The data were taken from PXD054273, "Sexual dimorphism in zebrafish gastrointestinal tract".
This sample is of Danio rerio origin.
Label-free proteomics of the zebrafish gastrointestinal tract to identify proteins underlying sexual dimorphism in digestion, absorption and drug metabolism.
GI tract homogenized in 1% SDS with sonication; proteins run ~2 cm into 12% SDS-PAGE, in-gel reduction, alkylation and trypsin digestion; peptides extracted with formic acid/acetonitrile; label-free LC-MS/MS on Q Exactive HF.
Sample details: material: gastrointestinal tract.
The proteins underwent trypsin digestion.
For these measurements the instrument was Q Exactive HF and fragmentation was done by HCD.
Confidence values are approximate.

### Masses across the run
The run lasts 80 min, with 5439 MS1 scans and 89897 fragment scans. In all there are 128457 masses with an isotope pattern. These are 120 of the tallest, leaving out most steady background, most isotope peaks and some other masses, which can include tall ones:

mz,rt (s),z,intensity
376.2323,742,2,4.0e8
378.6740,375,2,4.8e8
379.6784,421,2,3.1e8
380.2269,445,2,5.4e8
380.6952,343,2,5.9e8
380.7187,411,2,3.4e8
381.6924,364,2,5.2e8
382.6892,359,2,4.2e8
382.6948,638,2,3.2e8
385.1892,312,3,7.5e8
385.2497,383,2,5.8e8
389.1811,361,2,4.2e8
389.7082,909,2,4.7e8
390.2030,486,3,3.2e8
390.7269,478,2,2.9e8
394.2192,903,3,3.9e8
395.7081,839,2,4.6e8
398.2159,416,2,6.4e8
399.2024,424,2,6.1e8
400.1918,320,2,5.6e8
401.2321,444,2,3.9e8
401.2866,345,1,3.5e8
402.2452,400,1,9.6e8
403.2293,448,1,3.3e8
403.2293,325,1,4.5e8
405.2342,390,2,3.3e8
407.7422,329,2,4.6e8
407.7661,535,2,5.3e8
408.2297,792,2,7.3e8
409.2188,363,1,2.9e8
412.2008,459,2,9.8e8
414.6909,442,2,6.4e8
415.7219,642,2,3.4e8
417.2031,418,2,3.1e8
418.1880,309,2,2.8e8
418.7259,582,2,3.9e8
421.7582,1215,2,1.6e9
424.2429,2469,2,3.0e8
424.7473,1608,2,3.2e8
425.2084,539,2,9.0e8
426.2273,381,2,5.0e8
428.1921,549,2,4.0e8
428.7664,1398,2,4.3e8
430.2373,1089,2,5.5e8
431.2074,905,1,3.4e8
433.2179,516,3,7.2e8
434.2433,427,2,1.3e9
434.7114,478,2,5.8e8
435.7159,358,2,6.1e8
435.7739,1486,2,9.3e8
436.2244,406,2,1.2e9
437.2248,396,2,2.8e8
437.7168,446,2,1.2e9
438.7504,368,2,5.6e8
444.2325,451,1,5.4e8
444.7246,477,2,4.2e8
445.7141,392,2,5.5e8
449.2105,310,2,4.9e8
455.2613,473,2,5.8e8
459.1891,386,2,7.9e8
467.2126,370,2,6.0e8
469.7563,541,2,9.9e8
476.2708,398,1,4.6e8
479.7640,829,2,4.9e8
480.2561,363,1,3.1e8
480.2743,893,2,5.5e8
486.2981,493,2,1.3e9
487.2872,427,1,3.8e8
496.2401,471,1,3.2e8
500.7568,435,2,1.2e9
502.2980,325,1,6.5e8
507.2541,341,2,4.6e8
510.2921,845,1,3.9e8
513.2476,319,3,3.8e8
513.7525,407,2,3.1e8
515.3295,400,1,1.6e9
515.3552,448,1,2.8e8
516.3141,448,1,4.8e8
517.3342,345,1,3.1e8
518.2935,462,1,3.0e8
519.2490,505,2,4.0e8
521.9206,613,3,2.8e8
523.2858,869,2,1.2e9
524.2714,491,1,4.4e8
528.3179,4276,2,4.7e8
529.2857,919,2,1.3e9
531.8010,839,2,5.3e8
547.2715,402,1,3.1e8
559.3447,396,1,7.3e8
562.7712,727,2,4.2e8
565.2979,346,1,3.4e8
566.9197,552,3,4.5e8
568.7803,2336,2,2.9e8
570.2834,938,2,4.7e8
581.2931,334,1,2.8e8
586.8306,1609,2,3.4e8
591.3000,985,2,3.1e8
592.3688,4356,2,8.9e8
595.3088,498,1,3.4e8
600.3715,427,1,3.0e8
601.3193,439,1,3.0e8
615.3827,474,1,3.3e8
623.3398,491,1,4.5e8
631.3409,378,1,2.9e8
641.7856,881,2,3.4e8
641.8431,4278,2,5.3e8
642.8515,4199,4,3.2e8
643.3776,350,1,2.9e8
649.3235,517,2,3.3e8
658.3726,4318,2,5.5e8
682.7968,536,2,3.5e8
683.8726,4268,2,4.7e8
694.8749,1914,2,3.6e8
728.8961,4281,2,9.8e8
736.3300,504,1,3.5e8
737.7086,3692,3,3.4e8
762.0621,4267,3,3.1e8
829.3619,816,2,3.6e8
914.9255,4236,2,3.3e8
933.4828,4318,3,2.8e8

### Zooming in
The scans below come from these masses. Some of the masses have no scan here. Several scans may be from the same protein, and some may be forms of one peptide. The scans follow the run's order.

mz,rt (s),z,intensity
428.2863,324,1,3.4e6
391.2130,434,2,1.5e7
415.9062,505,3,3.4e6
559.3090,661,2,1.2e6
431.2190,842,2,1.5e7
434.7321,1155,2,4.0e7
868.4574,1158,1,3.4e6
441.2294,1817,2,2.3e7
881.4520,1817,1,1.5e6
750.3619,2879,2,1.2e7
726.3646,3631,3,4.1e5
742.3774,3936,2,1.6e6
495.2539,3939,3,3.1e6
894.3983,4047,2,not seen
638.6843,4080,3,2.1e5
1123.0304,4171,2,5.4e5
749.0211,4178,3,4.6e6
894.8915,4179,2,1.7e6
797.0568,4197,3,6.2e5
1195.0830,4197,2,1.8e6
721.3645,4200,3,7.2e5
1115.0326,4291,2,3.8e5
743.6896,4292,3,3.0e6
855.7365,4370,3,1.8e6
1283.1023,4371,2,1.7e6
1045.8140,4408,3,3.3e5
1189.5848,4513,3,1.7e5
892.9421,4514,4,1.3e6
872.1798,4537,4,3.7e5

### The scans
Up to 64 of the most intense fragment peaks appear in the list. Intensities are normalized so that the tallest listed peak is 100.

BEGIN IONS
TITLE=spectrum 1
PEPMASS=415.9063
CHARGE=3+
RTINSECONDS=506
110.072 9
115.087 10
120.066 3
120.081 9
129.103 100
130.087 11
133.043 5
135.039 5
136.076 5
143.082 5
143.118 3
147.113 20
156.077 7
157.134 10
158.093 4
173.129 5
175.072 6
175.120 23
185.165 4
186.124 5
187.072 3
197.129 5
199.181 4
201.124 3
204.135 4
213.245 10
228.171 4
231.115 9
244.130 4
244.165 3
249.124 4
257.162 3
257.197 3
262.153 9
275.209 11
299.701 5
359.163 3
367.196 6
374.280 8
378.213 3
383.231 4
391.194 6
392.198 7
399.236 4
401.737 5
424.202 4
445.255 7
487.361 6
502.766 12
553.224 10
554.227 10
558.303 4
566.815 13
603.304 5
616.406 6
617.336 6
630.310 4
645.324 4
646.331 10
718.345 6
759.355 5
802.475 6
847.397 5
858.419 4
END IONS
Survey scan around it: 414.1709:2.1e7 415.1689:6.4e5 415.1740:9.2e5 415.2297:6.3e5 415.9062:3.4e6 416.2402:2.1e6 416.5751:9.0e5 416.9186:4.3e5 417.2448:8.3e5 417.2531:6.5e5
Possible peptides:
1) IKDSGEELVKK (confidence 0.99)
From: Peroxisomal multifunctional enzyme type 2 (hsd17b4, Q8AYH1)
Peaks accounted for: 129.103 (y1-H2O), 130.087 (y1-NH3), 147.113 (y1), 257.197 (y2-H2O), 275.209 (y2), 299.701 (y5-H2O++), 374.280 (y3), 378.213 (y10+++), 401.737 (y7++), 445.255 (y8++), 487.361 (y4), 502.766 (y9++), 558.303 (y10-NH3++), 566.815 (y10++), 616.406 (y5), 630.310 (b6), 759.355 (b7), 802.475 (y7)

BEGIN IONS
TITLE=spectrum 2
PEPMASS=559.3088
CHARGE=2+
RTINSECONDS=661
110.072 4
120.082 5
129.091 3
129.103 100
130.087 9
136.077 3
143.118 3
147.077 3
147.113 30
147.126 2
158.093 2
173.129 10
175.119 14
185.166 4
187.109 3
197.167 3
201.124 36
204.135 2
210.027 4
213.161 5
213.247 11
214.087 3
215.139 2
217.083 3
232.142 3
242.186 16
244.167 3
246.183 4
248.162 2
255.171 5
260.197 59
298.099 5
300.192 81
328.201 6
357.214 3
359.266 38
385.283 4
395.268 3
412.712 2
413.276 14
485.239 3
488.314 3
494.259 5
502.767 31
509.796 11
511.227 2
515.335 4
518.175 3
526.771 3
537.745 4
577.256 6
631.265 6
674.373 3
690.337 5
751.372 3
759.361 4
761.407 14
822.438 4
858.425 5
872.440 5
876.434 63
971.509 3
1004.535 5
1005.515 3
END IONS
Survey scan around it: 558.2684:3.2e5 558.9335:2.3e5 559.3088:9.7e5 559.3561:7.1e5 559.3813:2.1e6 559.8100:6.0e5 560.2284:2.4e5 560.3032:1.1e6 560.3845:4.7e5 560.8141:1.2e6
Compared with scan 1, this peptide measures about 128.09 Da lighter. Shared peaks include scan 1's b7 and y1. Shifted by that mass, divided by the ion's charge: scan 1's y3 to 246.183 (y2 here), y4 to 359.266 (y3 here), y5 to 488.314 (y4 here), y7 to 674.373 (y6 here), y10++ to 502.767 (y9++ here).
Possible peptides:
1) IKDSGEELVK (confidence 0.99)
From: Peroxisomal multifunctional enzyme type 2 (hsd17b4, Q8AYH1)
Peaks accounted for: 129.103 (y1-H2O), 130.087 (y1-NH3), 147.113 (y1), 242.186 (b2), 246.183 (y2), 357.214 (b3), 359.266 (y3), 488.314 (y4), 494.259 (y9-NH3++), 502.767 (y9++), 674.373 (y6), 759.361 (b7), 761.407 (y7), 858.425 (y8-H2O), 872.440 (b8), 876.434 (y8), 971.509 (b9), 1004.535 (y9)

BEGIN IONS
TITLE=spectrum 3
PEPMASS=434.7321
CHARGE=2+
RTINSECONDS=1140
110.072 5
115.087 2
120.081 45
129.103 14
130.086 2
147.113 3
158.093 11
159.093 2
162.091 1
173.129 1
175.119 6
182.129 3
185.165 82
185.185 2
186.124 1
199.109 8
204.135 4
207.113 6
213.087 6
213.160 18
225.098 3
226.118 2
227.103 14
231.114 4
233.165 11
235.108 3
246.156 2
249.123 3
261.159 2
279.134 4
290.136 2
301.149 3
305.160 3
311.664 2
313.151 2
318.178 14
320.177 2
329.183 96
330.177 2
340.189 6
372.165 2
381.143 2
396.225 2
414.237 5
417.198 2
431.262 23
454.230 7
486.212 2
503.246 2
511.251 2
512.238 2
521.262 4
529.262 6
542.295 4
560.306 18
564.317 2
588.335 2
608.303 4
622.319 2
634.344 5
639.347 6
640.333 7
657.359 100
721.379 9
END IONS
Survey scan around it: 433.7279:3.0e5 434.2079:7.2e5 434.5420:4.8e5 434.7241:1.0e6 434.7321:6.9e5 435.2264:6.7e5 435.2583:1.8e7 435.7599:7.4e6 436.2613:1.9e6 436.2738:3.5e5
Possible peptides:
1) FLSNKPY (confidence 0.90)
From: Carboxypeptidase (si:ch211-122f10.4, F1QYP6)
Peaks accounted for: 120.081 (Imm-F), 233.165 (a2), 261.159 (b2), 279.134 (y2), 330.177 (b3-H2O), 608.303 (y5)

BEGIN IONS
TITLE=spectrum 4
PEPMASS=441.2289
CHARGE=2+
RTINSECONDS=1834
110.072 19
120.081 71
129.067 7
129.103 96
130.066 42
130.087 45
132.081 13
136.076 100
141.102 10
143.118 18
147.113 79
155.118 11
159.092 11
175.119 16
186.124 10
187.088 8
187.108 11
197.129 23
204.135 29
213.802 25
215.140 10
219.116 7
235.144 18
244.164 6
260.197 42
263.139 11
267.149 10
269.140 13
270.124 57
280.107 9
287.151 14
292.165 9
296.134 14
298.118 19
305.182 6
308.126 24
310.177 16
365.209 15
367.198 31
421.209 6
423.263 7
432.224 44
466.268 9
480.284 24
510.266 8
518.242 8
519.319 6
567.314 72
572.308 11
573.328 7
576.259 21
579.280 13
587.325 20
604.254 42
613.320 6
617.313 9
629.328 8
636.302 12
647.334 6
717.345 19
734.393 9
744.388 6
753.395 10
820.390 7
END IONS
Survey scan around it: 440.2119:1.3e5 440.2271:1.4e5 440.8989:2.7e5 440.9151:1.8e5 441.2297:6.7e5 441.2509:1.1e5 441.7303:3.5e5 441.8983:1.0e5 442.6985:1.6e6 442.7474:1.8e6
Possible peptides:
1) QWSGYLK (confidence 0.99)
From: Carboxypeptidase (si:ch211-122f10.4, F1QYP6)
Peaks accounted for: 129.103 (y1-H2O), 130.087 (y1-NH3), 136.076 (Imm-Y), 147.113 (y1), 159.092 (Imm-W), 260.197 (y2), 287.151 (a2), 298.118 (b2-NH3), 308.126 (internal SGY), 421.209 (internal SGYL), 423.263 (y3), 432.224 (prec-H2O++), 480.284 (y4), 567.314 (y5), 604.254 (b5-H2O), 753.395 (y6)

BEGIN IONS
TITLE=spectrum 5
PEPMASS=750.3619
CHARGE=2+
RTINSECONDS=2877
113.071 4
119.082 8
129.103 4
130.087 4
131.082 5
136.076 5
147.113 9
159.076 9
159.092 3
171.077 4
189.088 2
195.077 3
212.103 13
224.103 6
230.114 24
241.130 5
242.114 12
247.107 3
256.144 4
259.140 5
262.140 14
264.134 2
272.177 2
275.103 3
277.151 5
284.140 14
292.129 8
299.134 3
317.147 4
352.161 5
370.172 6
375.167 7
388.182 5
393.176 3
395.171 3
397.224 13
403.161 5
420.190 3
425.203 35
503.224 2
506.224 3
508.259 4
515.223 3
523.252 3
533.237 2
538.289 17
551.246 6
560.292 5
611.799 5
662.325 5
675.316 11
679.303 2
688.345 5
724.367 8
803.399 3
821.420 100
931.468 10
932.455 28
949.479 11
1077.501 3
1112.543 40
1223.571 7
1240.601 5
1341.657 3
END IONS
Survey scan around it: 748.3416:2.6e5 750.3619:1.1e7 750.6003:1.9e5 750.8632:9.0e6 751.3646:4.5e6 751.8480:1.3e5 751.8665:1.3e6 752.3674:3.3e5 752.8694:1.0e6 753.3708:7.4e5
Possible peptides:
1) ASTQYQPWIYDK (confidence 0.99)
From: Carboxypeptidase (si:ch211-122f10.4, F1QYP6)
Peaks accounted for: 129.103 (y1-H2O), 130.087 (y1-NH3), 131.082 (a2), 136.076 (Imm-Y), 147.113 (y1), 159.076 (b2), 159.092 (Imm-W), 171.077 (internal ST-H2O), 189.088 (internal ST), 212.103 (internal TQ-H2O), 230.114 (internal TQ), 242.114 (b3-H2O), 256.144 (internal PW-CO), 262.140 (y2), 264.134 (internal QY-CO), 284.140 (internal PW), 292.129 (internal QY), 299.134 (internal STQ-H2O), 317.147 (internal STQ), 370.172 (b4-H2O), 375.167 (internal TQY-H2O), 388.182 (b4), 393.176 (internal TQY), 397.224 (internal PWI), 420.190 (internal QYQ), 425.203 (y3), 523.252 (a5), 533.237 (b5-H2O), 538.289 (y4), 551.246 (b5), 560.292 (internal PWIY), 611.799 (y9-H2O++), 662.325 (y10-H2O++), 675.316 (internal PWIYD), 679.303 (b6), 724.367 (y5), 821.420 (y6), 931.468 (y7-H2O), 932.455 (y7-NH3), 949.479 (y7), 1112.543 (y8), 1223.571 (y9-NH3), 1240.601 (y9), 1341.657 (y10)

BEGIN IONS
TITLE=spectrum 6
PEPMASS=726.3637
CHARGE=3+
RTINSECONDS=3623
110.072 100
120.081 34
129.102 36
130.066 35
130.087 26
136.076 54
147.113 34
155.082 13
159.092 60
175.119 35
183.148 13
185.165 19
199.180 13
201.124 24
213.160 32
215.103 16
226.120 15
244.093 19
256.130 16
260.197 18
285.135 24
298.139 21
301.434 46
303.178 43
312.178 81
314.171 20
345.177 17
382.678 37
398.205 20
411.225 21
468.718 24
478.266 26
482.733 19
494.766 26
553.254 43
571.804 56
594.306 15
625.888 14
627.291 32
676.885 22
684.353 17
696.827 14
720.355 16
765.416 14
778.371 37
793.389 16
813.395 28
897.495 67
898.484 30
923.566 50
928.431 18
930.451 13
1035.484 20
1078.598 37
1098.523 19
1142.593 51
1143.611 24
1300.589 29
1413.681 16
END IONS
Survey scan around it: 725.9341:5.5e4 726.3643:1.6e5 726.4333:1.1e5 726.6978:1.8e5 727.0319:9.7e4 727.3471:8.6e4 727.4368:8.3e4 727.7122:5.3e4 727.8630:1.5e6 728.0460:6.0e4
Possible peptides:
1) GAGHMVPQWAPGPSLQM(+15.99)LQR (confidence 0.90)
From: Carboxypeptidase (si:ch211-122f10.4, F1QYP6)
Peaks accounted for: 110.072 (Imm-H), 159.092 (Imm-W), 175.119 (y1), 226.120 (internal APG), 303.178 (y2), 482.733 (b9++), 494.766 (y8++), 553.254 (b6), 571.804 (y10++), 720.355 (prec-H2O+++), 778.371 (b8), 1035.484 (b10), 1078.598 (y10-CH4SO), 1142.593 (y10)

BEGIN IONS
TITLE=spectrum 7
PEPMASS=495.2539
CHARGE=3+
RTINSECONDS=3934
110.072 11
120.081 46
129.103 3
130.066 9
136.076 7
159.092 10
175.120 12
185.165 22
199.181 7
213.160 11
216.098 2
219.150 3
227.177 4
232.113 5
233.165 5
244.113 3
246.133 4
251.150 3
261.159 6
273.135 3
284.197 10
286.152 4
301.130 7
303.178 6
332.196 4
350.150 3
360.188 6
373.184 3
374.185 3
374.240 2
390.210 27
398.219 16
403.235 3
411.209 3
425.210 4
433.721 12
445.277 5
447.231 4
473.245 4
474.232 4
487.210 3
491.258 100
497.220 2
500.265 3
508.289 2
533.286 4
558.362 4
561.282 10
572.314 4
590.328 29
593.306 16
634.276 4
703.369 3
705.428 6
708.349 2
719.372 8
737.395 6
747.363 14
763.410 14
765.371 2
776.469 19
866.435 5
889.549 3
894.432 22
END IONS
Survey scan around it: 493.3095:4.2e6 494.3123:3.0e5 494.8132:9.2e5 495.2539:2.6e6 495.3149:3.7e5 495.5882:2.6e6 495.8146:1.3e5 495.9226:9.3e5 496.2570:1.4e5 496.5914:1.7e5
Possible peptides:
1) FLHYWFVTSQR (confidence 0.99)
From: Carboxypeptidase (si:ch211-122f10.4, F1QYP6)
Peaks accounted for: 110.072 (Imm-H), 120.081 (Imm-F), 136.076 (Imm-Y), 159.092 (Imm-W), 175.120 (y1), 216.098 (internal SQ), 233.165 (a2), 246.133 (y4++), 251.150 (internal LH), 261.159 (b2), 273.135 (internal HY-CO), 286.152 (y2-NH3), 301.130 (internal HY), 303.178 (y2), 350.150 (internal YW), 373.184 (y3-NH3), 374.185 (b5++), 390.210 (y3), 398.219 (b3), 473.245 (y4-H2O), 474.232 (y4-NH3), 487.210 (internal HYW), 491.258 (y4), 497.220 (internal YWF), 533.286 (a4), 561.282 (b4), 572.314 (y5-H2O), 590.328 (y5), 634.276 (internal HYWF), 719.372 (a5), 737.395 (y6), 747.363 (b5), 866.435 (a6), 894.432 (b6)

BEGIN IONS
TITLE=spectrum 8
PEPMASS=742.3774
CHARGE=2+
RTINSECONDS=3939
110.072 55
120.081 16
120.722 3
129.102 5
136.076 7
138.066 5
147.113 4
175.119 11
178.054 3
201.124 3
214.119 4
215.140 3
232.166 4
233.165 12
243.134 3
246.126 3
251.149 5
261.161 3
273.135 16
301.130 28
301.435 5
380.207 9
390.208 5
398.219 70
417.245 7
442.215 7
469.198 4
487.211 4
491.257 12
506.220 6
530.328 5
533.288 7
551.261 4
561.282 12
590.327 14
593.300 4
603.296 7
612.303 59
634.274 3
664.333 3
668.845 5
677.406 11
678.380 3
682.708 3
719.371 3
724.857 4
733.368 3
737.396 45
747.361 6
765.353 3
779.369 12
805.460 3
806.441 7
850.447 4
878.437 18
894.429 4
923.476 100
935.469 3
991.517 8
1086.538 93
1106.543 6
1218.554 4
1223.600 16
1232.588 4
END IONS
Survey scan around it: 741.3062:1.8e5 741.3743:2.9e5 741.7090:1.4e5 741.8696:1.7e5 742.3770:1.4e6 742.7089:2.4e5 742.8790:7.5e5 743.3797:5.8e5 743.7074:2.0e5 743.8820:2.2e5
Same neutral mass as scan 7, in a different charge state and at about the same time. The peaks in common include scan 7's b4, b5, b6, y1, y3, y4, y5 and y6.
Possible peptides:
1) FLHYWFVTSQR (confidence 0.99)
From: Carboxypeptidase (si:ch211-122f10.4, F1QYP6)
Peaks accounted for: 110.072 (Imm-H), 120.081 (Imm-F), 136.076 (Imm-Y), 175.119 (y1), 201.124 (internal VT), 233.165 (a2), 251.149 (internal LH), 261.161 (b2), 273.135 (internal HY-CO), 301.130 (internal HY), 380.207 (b3-H2O), 390.208 (y3), 398.219 (b3), 487.211 (internal HYW), 491.257 (y4), 533.288 (a4), 561.282 (b4), 590.327 (y5), 603.296 (y9-H2O++), 612.303 (y9++), 634.274 (internal HYWF), 668.845 (y10++), 719.371 (a5), 733.368 (prec-H2O++), 737.396 (y6), 747.361 (b5), 894.429 (b6), 923.476 (y7), 1086.538 (y8), 1223.600 (y9)

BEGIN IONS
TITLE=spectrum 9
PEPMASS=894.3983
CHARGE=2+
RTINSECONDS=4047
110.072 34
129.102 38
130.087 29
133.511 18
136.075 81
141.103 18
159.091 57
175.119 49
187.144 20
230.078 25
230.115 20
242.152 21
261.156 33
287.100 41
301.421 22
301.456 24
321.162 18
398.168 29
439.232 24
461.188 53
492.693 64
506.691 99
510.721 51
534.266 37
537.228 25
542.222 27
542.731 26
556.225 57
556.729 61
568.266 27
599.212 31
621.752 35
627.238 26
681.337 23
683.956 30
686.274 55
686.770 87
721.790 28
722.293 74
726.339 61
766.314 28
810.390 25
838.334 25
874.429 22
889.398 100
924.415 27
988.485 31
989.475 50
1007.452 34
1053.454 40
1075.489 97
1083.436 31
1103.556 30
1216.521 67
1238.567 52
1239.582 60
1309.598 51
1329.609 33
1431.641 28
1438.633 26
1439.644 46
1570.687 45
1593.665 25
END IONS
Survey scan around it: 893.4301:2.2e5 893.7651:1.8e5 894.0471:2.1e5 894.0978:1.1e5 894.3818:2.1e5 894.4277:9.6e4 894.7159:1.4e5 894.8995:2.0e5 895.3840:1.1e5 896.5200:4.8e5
Possible peptides:
1) DNGATLYENEFSWNK (confidence 0.99)
From: Carboxypeptidase (si:ch211-122f10.4, F1QYP6)
Peaks accounted for: 129.102 (y1-H2O), 130.087 (y1-NH3), 136.075 (Imm-Y), 159.091 (Imm-W), 230.078 (b2), 230.115 (internal GAT), 261.156 (y2), 287.100 (b3), 534.266 (y4), 681.337 (y5), 810.390 (y6), 924.415 (y7), 1053.454 (y8), 1216.521 (y9), 1329.609 (y10)

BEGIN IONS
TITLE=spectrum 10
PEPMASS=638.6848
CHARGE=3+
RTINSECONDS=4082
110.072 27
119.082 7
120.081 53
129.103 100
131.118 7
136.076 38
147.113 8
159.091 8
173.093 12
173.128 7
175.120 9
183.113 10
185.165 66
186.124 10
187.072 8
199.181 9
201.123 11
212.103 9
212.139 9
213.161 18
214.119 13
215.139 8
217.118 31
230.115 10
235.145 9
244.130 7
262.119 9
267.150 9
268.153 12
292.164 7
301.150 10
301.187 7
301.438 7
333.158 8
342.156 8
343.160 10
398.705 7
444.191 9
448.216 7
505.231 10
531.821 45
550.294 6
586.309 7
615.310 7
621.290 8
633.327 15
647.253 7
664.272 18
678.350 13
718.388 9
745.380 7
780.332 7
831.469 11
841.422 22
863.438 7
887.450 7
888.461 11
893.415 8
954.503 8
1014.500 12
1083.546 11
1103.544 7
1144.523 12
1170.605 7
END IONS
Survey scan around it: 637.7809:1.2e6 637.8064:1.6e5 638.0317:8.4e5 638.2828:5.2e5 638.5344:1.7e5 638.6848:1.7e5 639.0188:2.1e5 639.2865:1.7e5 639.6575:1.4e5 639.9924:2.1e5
Possible peptides:
1) LLHGEQYLELYKPLPT (confidence 0.75)
2) anything else (confidence 0.25)
From: Peroxisomal multifunctional enzyme type 2 (hsd17b4, Q8AYH1), if the peptide is right
Peaks accounted for: 110.072 (Imm-H), 136.076 (Imm-Y), 199.181 (a2), 217.118 (y2), 550.294 (b5), 678.350 (b6), 841.422 (b7), 954.503 (b8), 1083.546 (b9)

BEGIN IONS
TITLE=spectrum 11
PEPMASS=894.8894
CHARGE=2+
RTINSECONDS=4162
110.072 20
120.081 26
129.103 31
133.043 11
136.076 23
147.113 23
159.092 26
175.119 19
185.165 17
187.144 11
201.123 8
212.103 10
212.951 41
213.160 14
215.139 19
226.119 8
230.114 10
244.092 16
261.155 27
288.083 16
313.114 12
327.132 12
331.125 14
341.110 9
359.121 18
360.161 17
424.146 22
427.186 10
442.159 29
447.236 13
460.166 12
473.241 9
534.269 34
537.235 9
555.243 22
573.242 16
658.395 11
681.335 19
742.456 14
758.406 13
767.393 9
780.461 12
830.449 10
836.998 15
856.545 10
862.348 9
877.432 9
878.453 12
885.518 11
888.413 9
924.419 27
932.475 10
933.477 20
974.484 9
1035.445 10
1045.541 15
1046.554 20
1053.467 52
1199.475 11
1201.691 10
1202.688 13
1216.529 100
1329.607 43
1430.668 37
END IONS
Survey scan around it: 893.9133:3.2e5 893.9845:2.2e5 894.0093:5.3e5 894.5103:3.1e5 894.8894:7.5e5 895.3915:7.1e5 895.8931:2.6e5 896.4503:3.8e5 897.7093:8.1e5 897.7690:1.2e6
Relative to scan 9, this peptide measures about 0.98 Da heavier. Shared peaks include that scan's y2, y4, y5, y7, y8, y9 and y10. Shifted by that mass: scan 9's b3 to 288.083.
Possible peptides:
1) DN(+0.98)GATLYENEFSWNK (confidence 0.98)
From: Carboxypeptidase (si:ch211-122f10.4, F1QYP6)
Peaks accounted for: 120.081 (Imm-F), 129.103 (y1-H2O), 136.076 (Imm-Y), 147.113 (y1), 159.092 (Imm-W), 187.144 (internal TL-CO), 212.103 (internal GAT-H2O), 215.139 (internal TL), 230.114 (internal GAT), 244.092 (internal EN), 261.155 (y2), 288.083 (b3), 331.125 (a4), 341.110 (b4-H2O), 359.121 (b4), 442.159 (b5-H2O), 447.236 (y3), 460.166 (b5), 534.269 (y4), 555.243 (b6-H2O), 573.242 (b6), 681.335 (y5), 924.419 (y7), 1035.445 (y8-H2O), 1053.467 (y8), 1216.529 (y9), 1329.607 (y10), 1430.668 (y11)

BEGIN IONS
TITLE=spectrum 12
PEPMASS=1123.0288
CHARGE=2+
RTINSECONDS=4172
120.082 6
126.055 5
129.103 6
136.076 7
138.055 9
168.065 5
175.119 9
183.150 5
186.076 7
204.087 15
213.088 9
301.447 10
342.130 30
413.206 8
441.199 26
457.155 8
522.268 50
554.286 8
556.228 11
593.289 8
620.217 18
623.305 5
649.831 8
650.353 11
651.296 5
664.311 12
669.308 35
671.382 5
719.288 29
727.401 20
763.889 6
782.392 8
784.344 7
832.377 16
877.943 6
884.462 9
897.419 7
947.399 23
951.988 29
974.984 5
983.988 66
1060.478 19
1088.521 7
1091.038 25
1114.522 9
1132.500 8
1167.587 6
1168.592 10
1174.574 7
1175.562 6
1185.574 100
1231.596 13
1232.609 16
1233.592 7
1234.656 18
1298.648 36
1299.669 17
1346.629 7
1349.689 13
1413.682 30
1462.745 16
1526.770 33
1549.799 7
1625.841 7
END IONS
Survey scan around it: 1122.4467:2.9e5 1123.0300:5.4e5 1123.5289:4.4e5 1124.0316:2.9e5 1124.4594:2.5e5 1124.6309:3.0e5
Possible peptides:
1) YDPDEVLDLPGM(+15.99)SFKPSYR (confidence 0.90)
2) YDPDEVLDLP(+15.99)GMSFKPSYR (confidence 0.05)
From: Carboxypeptidase (si:ch211-122f10.4, F1QYP6)
Peaks accounted for (top candidate): 120.082 (Imm-F), 136.076 (Imm-Y), 175.119 (y1), 213.088 (internal DP), 342.130 (internal PDE), 441.199 (internal PDEV), 457.155 (internal DPDE), 522.268 (y4), 554.286 (internal PDEVL), 593.289 (y10++), 620.217 (b5), 649.831 (y11++), 664.311 (internal PGM(+15.99)SFK), 669.308 (internal PDEVLD), 719.288 (b6), 763.889 (y13++), 832.377 (b7), 877.943 (y15++), 884.462 (y7), 947.399 (b8), 951.988 (y17-CH4SO++), 974.984 (y17-H2O++), 983.988 (y17++), 1060.478 (b9), 1088.521 (y9), 1114.522 (prec-NH3++), 1185.574 (y10), 1234.656 (y11-CH4SO), 1298.648 (y11), 1349.689 (y12-CH4SO), 1413.682 (y12), 1526.770 (y13), 1625.841 (y14)

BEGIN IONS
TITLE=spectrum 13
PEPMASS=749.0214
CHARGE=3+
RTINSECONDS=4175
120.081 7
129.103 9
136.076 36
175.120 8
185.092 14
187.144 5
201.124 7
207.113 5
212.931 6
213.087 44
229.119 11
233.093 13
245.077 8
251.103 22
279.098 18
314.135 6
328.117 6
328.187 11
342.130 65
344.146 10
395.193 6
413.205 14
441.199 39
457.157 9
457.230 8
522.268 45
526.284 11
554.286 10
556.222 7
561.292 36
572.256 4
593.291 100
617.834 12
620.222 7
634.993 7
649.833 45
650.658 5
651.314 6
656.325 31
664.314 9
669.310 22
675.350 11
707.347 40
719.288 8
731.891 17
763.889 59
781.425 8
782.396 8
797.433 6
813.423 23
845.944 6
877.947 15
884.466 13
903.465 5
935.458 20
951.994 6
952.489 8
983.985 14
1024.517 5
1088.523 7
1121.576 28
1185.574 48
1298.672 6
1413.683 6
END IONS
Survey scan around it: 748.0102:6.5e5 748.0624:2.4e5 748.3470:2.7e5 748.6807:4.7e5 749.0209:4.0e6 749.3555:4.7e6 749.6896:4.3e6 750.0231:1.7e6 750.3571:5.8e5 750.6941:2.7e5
The same neutral mass as scan 12, at another charge and at about the same time. The peaks in common include that scan's y9, y10, y10++, y11++, y12, y13++, y15++ and y17++.
Possible peptides:
1) YDPDEVLDLPGM(+15.99)SFKPSYR (confidence 0.90)
2) YDPDEVLDLP(+15.99)GMSFKPSYR (confidence 0.10)
From: Carboxypeptidase (si:ch211-122f10.4, F1QYP6)
Peaks accounted for (top candidate): 120.081 (Imm-F), 136.076 (Imm-Y), 175.120 (y1), 185.092 (internal PS), 201.124 (internal EV-CO), 213.087 (internal DP), 229.119 (internal EV), 245.077 (internal DE), 251.103 (a2), 279.098 (b2), 328.117 (internal DPD), 328.187 (internal VLD), 342.130 (internal PDE), 344.146 (internal DEV), 441.199 (internal PDEV), 457.157 (internal DPDE), 457.230 (internal DEVL), 522.268 (y4), 554.286 (internal PDEVL), 561.292 (y10-CH4SO++), 593.291 (y10++), 617.834 (y11-CH4SO++), 620.222 (b5), 649.833 (y11++), 656.325 (y17+++), 664.314 (internal PGM(+15.99)SFK), 669.310 (internal PDEVLD), 675.350 (y12-CH4SO++), 707.347 (y12++), 719.288 (b6), 731.891 (y13-CH4SO++), 763.889 (y13++), 781.425 (y14-CH4SO++), 797.433 (y6), 813.423 (y14++), 845.944 (y15-CH4SO++), 877.947 (y15++), 884.466 (y7), 903.465 (y16-CH4SO++), 935.458 (y16++), 983.985 (y17++), 1024.517 (y9-CH4SO), 1088.523 (y9), 1121.576 (y10-CH4SO), 1185.574 (y10), 1413.683 (y12)

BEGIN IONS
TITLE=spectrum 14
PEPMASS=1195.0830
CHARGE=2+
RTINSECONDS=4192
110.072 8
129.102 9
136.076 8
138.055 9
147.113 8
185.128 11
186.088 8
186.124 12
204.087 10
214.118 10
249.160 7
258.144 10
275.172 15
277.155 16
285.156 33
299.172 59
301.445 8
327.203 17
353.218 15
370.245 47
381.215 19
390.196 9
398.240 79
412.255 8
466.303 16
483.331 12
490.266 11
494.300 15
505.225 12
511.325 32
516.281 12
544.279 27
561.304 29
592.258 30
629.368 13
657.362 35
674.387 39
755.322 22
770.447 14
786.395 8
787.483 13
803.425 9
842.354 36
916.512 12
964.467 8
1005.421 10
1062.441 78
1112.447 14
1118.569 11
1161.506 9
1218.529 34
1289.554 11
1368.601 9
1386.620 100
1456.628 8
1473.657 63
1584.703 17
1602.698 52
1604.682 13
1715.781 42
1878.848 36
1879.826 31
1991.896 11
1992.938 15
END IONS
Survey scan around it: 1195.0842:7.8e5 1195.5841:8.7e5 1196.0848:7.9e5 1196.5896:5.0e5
Possible peptides:
1) IANVLYIESPAGVGYSYSDDQK (confidence 0.99)
From: Carboxypeptidase (si:ch211-122f10.4, F1QYP6)
Peaks accounted for: 129.102 (y1-H2O), 136.076 (Imm-Y), 147.113 (y1), 185.128 (b2), 186.088 (internal AN), 186.124 (internal NV-CO), 214.118 (internal NV), 249.160 (internal LY-CO), 258.144 (y2-NH3), 275.172 (y2), 277.155 (internal LY), 285.156 (internal ANV), 299.172 (b3), 327.203 (internal NVL), 370.245 (a4), 381.215 (b4-NH3), 390.196 (y3), 398.240 (b4), 483.331 (a5), 490.266 (internal NVLY), 494.300 (b5-NH3), 505.225 (y4), 511.325 (b5), 592.258 (y5), 657.362 (b6-NH3), 674.387 (b6), 755.322 (y6), 770.447 (b7-NH3), 842.354 (y7), 916.512 (b8), 1005.421 (y8), 1062.441 (y9), 1161.506 (y10), 1218.529 (y11), 1289.554 (y12), 1368.601 (y13-H2O), 1386.620 (y13), 1456.628 (y14-NH3), 1473.657 (y14), 1602.698 (y15), 1715.781 (y16), 1878.848 (y17)

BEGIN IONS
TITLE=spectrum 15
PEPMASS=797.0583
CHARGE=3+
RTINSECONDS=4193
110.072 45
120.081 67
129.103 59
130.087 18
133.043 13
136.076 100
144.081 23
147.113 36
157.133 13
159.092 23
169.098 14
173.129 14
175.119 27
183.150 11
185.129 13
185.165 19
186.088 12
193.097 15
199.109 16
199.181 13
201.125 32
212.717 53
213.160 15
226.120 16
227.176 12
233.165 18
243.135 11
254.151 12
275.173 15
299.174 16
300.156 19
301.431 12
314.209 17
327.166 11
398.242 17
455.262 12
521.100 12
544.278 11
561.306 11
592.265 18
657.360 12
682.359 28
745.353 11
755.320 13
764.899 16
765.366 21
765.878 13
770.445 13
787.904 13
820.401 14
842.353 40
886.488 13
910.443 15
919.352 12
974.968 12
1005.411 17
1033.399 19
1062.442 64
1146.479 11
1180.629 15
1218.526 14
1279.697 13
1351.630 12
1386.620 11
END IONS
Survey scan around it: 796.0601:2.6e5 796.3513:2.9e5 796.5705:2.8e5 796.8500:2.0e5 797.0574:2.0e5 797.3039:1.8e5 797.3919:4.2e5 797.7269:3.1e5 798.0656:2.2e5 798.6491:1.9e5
Same neutral mass as scan 14, at another charge and at about the same time. The peaks in common include that scan's y2, y5, y6, y7, y8, y9, y11 and y13.
Possible peptides:
1) IANVLYIESPAGVGYSYSDDQK (confidence 0.95)
From: Carboxypeptidase (si:ch211-122f10.4, F1QYP6)
Peaks accounted for: 129.103 (y1-H2O), 130.087 (y1-NH3), 136.076 (Imm-Y), 147.113 (y1), 157.133 (a2), 185.129 (b2), 226.120 (internal PAG), 275.173 (y2), 299.174 (b3), 398.242 (b4), 592.265 (y5), 657.360 (b6-NH3), 755.320 (y6), 770.445 (b7-NH3), 842.353 (y7), 1005.411 (y8), 1062.442 (y9), 1218.526 (y11), 1386.620 (y13)

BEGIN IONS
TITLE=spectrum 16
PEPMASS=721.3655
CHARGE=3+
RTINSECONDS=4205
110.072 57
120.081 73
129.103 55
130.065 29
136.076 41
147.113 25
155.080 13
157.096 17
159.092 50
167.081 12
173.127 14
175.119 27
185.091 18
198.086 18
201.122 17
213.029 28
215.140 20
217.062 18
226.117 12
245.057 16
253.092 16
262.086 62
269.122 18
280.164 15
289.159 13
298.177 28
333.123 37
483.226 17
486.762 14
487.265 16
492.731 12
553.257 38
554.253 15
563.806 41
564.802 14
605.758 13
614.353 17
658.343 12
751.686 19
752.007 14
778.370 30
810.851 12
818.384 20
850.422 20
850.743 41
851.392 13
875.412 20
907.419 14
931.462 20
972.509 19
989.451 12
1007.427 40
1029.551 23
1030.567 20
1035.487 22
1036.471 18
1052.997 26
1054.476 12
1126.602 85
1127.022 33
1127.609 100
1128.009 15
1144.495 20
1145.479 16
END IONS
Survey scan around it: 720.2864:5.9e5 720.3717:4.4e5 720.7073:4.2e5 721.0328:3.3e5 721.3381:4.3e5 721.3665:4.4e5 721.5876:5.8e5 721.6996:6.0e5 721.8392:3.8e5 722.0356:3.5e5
Possible peptides:
1) GAGHMVPQWAPGPSLQMLQR at M+1 (confidence 0.90)
From: Carboxypeptidase (si:ch211-122f10.4, F1QYP6)
Peaks accounted for: 110.072 (Imm-H), 159.092 (Imm-W), 175.119 (y1), 226.117 (internal APG), 280.164 (internal PSL-H2O), 298.177 (internal PSL), 486.762 (y8++), 487.265 (y8++ iso1), 553.257 (b6), 563.806 (y10++), 658.343 (y5-NH3), 778.370 (b8), 1029.551 (y9), 1035.487 (b10), 1126.602 (y10), 1127.609 (y10 iso1)

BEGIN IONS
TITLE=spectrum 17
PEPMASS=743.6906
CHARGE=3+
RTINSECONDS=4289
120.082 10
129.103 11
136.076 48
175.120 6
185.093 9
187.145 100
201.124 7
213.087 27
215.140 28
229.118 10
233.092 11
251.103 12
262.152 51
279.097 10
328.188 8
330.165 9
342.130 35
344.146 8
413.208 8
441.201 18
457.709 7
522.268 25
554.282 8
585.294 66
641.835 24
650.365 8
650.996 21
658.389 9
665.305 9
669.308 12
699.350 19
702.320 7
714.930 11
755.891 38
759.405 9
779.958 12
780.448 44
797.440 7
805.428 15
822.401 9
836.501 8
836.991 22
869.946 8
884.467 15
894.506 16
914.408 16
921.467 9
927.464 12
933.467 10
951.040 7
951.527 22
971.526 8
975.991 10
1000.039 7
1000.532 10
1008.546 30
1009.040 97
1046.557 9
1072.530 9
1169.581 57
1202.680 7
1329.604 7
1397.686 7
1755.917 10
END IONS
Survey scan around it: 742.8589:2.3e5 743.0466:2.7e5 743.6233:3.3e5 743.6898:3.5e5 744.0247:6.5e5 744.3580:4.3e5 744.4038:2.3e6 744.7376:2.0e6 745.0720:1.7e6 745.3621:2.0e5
Compared with scan 13, this peptide measures about 15.99 Da lighter. Shared peaks include that scan's b2, y1, y4, y6 and y7. Moved by the same mass, divided by the ion's charge: scan 13's y9 to 1072.530, y10 to 1169.581, y10++ to 585.294, y11++ to 641.835, y12 to 1397.686.
Possible peptides:
1) YDPDEVLDLPGMSFKPSYR (confidence 0.99)
From: Carboxypeptidase (si:ch211-122f10.4, F1QYP6)
Peaks accounted for: 120.082 (Imm-F), 136.076 (Imm-Y), 175.120 (y1), 251.103 (a2), 279.097 (b2), 328.188 (internal VLD), 342.130 (internal PDE), 344.146 (internal DEV), 441.201 (internal PDEV), 522.268 (y4), 554.282 (internal PDEVL), 585.294 (y10++), 641.835 (y11++), 650.365 (y5), 650.996 (y17+++), 669.308 (internal PDEVLD), 699.350 (y12++), 755.891 (y13++), 797.440 (y6), 805.428 (y14++), 869.946 (y15++), 884.467 (y7), 927.464 (y16++), 975.991 (y17++), 1072.530 (y9), 1169.581 (y10), 1397.686 (y12)

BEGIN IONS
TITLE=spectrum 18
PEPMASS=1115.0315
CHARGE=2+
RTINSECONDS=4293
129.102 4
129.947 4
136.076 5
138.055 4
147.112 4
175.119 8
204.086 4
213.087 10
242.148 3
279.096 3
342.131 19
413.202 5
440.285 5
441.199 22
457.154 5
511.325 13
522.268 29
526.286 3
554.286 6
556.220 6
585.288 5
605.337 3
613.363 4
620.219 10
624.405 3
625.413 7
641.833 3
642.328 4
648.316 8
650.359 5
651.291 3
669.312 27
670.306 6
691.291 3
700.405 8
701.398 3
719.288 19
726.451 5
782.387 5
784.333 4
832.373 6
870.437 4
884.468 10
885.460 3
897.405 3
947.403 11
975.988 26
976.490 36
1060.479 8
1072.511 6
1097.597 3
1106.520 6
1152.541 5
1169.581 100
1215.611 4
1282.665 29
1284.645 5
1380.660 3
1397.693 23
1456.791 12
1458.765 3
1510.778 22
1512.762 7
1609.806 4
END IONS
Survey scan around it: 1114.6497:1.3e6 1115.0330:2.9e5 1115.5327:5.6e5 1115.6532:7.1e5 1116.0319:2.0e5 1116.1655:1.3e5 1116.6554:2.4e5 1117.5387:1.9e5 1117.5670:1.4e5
Same neutral mass as scan 17, at another charge and at about the same time. Shared peaks include that scan's y5, y7, y9, y10, y10++, y11++, y12 and y17++.
Possible peptides:
1) YDPDEVLDLPGMSFKPSYR (confidence 0.99)
From: Carboxypeptidase (si:ch211-122f10.4, F1QYP6)
Peaks accounted for: 136.076 (Imm-Y), 175.119 (y1), 213.087 (internal DP), 279.096 (b2), 342.131 (internal PDE), 441.199 (internal PDEV), 457.154 (internal DPDE), 522.268 (y4), 554.286 (internal PDEVL), 585.288 (y10++), 620.219 (b5), 641.833 (y11++), 648.316 (internal PGMSFK), 650.359 (y5), 669.312 (internal PDEVLD), 691.291 (a6), 719.288 (b6), 832.373 (b7), 884.468 (y7), 947.403 (b8), 975.988 (y17++), 976.490 (y17++ iso1), 1060.479 (b9), 1072.511 (y9), 1106.520 (prec-NH3++), 1152.541 (y10-NH3), 1169.581 (y10), 1282.665 (y11), 1380.660 (y12-NH3), 1397.693 (y12), 1510.778 (y13)

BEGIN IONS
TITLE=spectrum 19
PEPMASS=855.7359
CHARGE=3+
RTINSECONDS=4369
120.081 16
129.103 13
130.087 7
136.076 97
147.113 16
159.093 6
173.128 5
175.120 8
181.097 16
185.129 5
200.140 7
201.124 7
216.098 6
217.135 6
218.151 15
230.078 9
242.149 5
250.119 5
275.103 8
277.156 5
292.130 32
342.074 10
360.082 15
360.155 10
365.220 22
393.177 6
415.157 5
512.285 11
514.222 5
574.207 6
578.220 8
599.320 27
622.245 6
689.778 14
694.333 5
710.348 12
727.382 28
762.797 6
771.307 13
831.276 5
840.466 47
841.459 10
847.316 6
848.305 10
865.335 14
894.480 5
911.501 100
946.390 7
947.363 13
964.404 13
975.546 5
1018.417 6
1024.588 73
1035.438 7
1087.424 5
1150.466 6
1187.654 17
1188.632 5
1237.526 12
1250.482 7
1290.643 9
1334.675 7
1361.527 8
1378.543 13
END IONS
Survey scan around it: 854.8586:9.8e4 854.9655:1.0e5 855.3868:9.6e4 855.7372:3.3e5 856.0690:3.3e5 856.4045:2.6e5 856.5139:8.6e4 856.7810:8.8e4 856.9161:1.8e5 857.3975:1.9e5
Possible peptides:
1) YQTNDNEVADNNYLALQSFFAK (confidence 0.99)
From: Carboxypeptidase (si:ch211-122f10.4, F1QYP6)
Peaks accounted for: 120.081 (Imm-F), 129.103 (y1-H2O), 130.087 (y1-NH3), 136.076 (Imm-Y), 147.113 (y1), 185.129 (internal LA), 200.140 (y2-H2O), 201.124 (y2-NH3), 216.098 (internal TN), 218.151 (y2), 230.078 (internal ND), 242.149 (internal LQ), 275.103 (b2-NH3), 277.156 (internal YL), 292.130 (b2), 365.220 (y3), 393.177 (b3), 415.157 (internal ADNN), 512.285 (y4), 599.320 (y5), 622.245 (b5), 710.348 (y6-NH3), 727.382 (y6), 840.466 (y7), 847.316 (b7-H2O), 848.305 (b7-NH3), 865.335 (b7), 894.480 (y8-NH3), 911.501 (y8), 946.390 (b8-H2O), 964.404 (b8), 1018.417 (b9-NH3), 1024.588 (y9), 1035.438 (b9), 1150.466 (b10), 1187.654 (y10), 1361.527 (b12-NH3), 1378.543 (b12)

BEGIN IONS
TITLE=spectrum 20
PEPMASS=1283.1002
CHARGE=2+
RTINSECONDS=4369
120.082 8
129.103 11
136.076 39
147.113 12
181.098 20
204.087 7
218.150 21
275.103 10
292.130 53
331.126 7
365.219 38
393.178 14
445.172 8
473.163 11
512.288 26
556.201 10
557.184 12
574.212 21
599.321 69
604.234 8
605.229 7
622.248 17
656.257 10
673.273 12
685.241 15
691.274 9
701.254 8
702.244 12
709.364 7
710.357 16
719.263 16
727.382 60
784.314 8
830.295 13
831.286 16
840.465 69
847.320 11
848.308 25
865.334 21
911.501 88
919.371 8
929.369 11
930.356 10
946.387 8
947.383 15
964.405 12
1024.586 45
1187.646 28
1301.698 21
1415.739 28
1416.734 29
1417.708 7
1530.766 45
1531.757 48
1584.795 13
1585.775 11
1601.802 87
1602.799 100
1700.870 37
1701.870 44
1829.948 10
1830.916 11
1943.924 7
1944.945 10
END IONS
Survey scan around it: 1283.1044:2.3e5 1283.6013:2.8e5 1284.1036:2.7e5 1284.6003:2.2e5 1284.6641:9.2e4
Same neutral mass as scan 19, at another charge and at about the same time. Recurring here: scan 19's y3, y4, y5, y6, y7, y8, y9 and y10.
Possible peptides:
1) YQTNDNEVADNNYLALQSFFAK (confidence 0.99)
From: Carboxypeptidase (si:ch211-122f10.4, F1QYP6)
Peaks accounted for: 120.082 (Imm-F), 129.103 (y1-H2O), 136.076 (Imm-Y), 147.113 (y1), 218.150 (y2), 275.103 (b2-NH3), 292.130 (b2), 331.126 (internal TND), 365.219 (y3), 393.178 (b3), 445.172 (internal TNDN), 473.163 (internal NDNE), 512.288 (y4), 599.321 (y5), 604.234 (b5-H2O), 622.248 (b5), 709.364 (y6-H2O), 710.357 (y6-NH3), 719.263 (b6-NH3), 727.382 (y6), 840.465 (y7), 847.320 (b7-H2O), 848.308 (b7-NH3), 865.334 (b7), 911.501 (y8), 946.387 (b8-H2O), 947.383 (b8-NH3), 964.405 (b8), 1024.586 (y9), 1187.646 (y10), 1301.698 (y11), 1415.739 (y12), 1416.734 (y12 iso1), 1530.766 (y13), 1531.757 (y13 iso1), 1601.802 (y14), 1602.799 (y14 iso1), 1700.870 (y15), 1701.870 (y15 iso1)

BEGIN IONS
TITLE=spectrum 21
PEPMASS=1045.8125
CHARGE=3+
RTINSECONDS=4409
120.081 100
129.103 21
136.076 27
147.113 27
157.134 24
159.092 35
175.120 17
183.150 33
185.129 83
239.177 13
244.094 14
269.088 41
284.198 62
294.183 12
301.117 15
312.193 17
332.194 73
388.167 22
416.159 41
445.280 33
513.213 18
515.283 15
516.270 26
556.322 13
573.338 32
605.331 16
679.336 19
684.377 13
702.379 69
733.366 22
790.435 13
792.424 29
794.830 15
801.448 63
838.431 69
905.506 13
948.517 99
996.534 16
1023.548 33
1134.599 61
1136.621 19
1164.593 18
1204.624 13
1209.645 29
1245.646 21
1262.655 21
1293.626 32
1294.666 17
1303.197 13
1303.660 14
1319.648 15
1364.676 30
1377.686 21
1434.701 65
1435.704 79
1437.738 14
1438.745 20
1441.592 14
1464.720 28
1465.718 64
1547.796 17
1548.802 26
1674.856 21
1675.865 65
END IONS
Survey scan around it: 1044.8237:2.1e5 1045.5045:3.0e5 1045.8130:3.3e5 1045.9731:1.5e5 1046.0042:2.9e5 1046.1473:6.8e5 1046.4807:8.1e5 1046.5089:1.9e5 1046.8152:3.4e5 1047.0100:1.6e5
Possible peptides:
1) ALVYNGDTDM(+15.99)AC(+57.02)NFLGDQWFVEQLGQK (confidence 0.99)
From: Carboxypeptidase (si:ch211-122f10.4, F1QYP6)
Peaks accounted for: 120.081 (Imm-F), 129.103 (y1-H2O), 136.076 (Imm-Y), 147.113 (y1), 157.134 (a2), 159.092 (Imm-W), 185.129 (b2), 244.094 (internal DQ), 284.198 (b3), 301.117 (internal GDQ), 332.194 (y3), 445.280 (y4), 573.338 (y5), 684.377 (y6-H2O), 702.379 (y6), 801.448 (y7), 948.517 (y8), 1134.599 (y9), 1262.655 (y10), 1377.686 (y11), 1434.701 (y12), 1435.704 (y12 iso1), 1547.796 (y13), 1548.802 (y13 iso1)

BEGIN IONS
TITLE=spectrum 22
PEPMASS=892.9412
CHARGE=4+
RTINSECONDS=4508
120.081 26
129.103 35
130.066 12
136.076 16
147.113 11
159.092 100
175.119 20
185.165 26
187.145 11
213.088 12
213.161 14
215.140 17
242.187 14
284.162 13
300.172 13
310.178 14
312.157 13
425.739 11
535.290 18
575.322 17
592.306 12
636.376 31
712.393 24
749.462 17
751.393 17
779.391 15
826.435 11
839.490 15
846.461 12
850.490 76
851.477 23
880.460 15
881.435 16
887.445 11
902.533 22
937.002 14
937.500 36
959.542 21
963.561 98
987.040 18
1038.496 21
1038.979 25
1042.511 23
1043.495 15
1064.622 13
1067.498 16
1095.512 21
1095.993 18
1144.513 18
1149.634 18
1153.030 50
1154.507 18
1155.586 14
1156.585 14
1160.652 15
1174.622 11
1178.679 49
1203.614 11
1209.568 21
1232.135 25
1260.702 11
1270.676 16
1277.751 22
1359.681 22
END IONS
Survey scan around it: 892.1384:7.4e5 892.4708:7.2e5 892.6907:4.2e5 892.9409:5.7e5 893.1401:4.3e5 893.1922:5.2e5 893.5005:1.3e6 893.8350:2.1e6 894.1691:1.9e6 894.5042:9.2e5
Possible peptides:
1) DPVKDPVVLWLN(+0.98)GGPGC(+57.02)SSLDGFLSENGPFHVR at M+2 (confidence 0.90)
From: Carboxypeptidase (si:ch211-122f10.4, F1QYP6)
Peaks accounted for: 120.081 (Imm-F), 159.092 (Imm-W), 175.119 (y1), 185.165 (internal VL-CO), 213.088 (b2), 213.161 (internal VL), 284.162 (a3), 300.172 (internal LW), 312.157 (b3), 425.739 (b8++), 575.322 (b10++), 636.376 (internal PVKDPV), 712.393 (y6), 826.435 (y7), 881.435 (y16++), 963.561 (b9), 1038.496 (y19++), 1042.511 (y9), 1095.512 (y21++), 1144.513 (y22-NH3++), 1149.634 (b10), 1153.030 (y22++), 1155.586 (y10), 1156.585 (y10 iso1), 1209.568 (y23++), 1359.681 (y12)

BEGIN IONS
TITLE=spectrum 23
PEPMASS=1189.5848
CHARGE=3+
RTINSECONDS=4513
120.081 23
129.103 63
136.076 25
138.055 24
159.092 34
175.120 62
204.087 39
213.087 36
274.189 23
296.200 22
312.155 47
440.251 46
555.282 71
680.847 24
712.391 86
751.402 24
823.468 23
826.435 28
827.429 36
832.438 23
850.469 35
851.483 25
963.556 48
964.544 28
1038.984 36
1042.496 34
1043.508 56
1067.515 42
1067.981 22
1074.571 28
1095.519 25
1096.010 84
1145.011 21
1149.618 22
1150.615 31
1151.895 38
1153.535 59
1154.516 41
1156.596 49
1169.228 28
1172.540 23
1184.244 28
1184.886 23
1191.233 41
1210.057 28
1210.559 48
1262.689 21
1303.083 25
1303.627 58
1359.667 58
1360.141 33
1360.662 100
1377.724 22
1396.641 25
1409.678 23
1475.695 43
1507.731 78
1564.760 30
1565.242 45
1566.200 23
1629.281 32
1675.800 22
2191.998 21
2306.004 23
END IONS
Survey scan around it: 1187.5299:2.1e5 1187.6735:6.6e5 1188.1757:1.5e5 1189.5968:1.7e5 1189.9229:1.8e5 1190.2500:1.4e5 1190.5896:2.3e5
Possible peptides:
1) DPVKDPVVLWLNGGPGC(+57.02)SSLDGFLSEN(+0.98)GPFHVR (confidence 0.95)
From: Carboxypeptidase (si:ch211-122f10.4, F1QYP6)
Peaks accounted for: 120.081 (Imm-F), 159.092 (Imm-W), 175.120 (y1), 213.087 (b2), 274.189 (y2), 296.200 (internal PVV), 312.155 (b3), 440.251 (b4), 555.282 (b5), 680.847 (y12++), 712.391 (y6), 751.402 (b7), 827.429 (y7), 850.469 (b8), 963.556 (b9), 1038.984 (y19++), 1043.508 (y9), 1095.519 (b21-NH3++), 1096.010 (y21++), 1149.618 (b10), 1150.615 (b10 iso1), 1156.596 (y10), 1262.689 (b11), 1303.627 (y11), 1360.662 (y12), 1475.695 (y13), 1675.800 (y15)

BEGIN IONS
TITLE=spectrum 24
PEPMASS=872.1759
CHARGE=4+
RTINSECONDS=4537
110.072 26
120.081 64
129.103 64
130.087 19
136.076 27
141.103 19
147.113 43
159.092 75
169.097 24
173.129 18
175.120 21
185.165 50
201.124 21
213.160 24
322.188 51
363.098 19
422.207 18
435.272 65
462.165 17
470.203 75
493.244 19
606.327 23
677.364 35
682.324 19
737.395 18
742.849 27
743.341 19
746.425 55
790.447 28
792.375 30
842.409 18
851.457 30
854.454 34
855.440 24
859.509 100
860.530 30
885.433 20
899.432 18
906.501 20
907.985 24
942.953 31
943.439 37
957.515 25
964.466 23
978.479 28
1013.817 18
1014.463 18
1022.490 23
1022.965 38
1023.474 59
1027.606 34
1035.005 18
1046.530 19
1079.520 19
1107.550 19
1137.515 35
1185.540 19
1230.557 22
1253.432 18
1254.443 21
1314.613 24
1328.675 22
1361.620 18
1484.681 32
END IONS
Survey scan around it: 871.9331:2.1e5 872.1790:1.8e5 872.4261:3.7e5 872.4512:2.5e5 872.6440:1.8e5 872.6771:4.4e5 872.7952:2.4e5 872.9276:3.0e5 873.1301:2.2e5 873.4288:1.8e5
Possible peptides:
1) ALHIPDVLPAWDIC(+57.02)SDVVGNQYHTIYETMK (confidence 0.99)
From: Carboxypeptidase (si:ch211-122f10.4, F1QYP6)
Peaks accounted for: 110.072 (Imm-H), 129.103 (y1-H2O), 130.087 (y1-NH3), 136.076 (Imm-Y), 141.103 (internal PA-CO), 147.113 (y1), 159.092 (Imm-W), 169.097 (internal PA), 185.165 (internal VL-CO), 213.160 (internal VL), 322.188 (b3), 363.098 (internal C(+57.02)SD), 435.272 (b4), 462.165 (internal C(+57.02)SDV), 470.203 (internal PAWD), 742.849 (y12++), 746.425 (b7), 792.375 (y13++), 859.509 (b8), 885.433 (y7), 899.432 (y15++), 942.953 (y16++), 1014.463 (y17-NH3++), 1022.490 (y8), 1022.965 (y17++), 1023.474 (y17++ iso1), 1027.606 (b10), 1079.520 (y18++), 1185.540 (y9), 1328.675 (b12), 1361.620 (y23-H2O++), 1484.681 (y12)

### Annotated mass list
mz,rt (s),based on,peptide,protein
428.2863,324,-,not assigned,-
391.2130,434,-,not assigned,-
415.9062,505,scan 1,IKDSGEELVKK,hsd17b4
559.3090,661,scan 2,IKDSGEELVK,hsd17b4
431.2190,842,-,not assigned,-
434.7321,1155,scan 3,FLSNKPY,si:ch211-122f10.4
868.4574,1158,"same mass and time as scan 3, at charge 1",FLSNKPY,si:ch211-122f10.4
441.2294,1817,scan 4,QWSGYLK,si:ch211-122f10.4
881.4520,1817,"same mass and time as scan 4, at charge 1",QWSGYLK,si:ch211-122f10.4
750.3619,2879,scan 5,ASTQYQPWIYDK,si:ch211-122f10.4
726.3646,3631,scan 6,GAGHMVPQWAPGPSLQM(+15.99)LQR,si:ch211-122f10.4
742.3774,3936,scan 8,FLHYWFVTSQR,si:ch211-122f10.4
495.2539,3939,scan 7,FLHYWFVTSQR,si:ch211-122f10.4
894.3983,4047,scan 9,DNGATLYENEFSWNK,si:ch211-122f10.4
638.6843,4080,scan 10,LLHGEQYLELYKPLPT (uncertain),"hsd17b4, if the peptide is right"
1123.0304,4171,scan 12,YDPDEVLDLPGM(+15.99)SFKPSYR (site uncertain),si:ch211-122f10.4
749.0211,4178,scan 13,YDPDEVLDLPGM(+15.99)SFKPSYR (site uncertain),si:ch211-122f10.4
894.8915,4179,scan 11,DN(+0.98)GATLYENEFSWNK,si:ch211-122f10.4
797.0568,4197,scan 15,IANVLYIESPAGVGYSYSDDQK,si:ch211-122f10.4
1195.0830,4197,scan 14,IANVLYIESPAGVGYSYSDDQK,si:ch211-122f10.4
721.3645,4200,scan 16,GAGHMVPQWAPGPSLQMLQR at M+1,si:ch211-122f10.4
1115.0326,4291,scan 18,YDPDEVLDLPGMSFKPSYR,si:ch211-122f10.4
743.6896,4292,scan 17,YDPDEVLDLPGMSFKPSYR,si:ch211-122f10.4
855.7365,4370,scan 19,YQTNDNEVADNNYLALQSFFAK,si:ch211-122f10.4
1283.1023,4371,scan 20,YQTNDNEVADNNYLALQSFFAK,si:ch211-122f10.4
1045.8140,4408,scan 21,ALVYNGDTDM(+15.99)AC(+57.02)NFLGDQWFVEQLGQK,si:ch211-122f10.4
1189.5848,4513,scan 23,DPVKDPVVLWLNGGPGC(+57.02)SSLDGFLSEN(+0.98)GPFHVR,si:ch211-122f10.4
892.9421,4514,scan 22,DPVKDPVVLWLN(+0.98)GGPGC(+57.02)SSLDGFLSENGPFHVR at M+2,si:ch211-122f10.4
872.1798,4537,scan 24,ALHIPDVLPAWDIC(+57.02)SDVVGNQYHTIYETMK,si:ch211-122f10.4

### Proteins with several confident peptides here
- Scans 1 and 2: 2 peptides of Peroxisomal multifunctional enzyme type 2 (hsd17b4, Q8AYH1). These scans cover residues 626-636 of its 725 residues. Scan 10 may belong here too.
- Scans 3, 4, 5, 6, 7, 8, 9, 11, 12, 13, 14, 15, 16, 17, 18, 19, 20, 21, 22, 23 and 24: 12 peptides of Carboxypeptidase (si:ch211-122f10.4, F1QYP6). These scans cover residues 22-47, 53-155, 332-361, 374-412 and 431-457 of its 457 residues.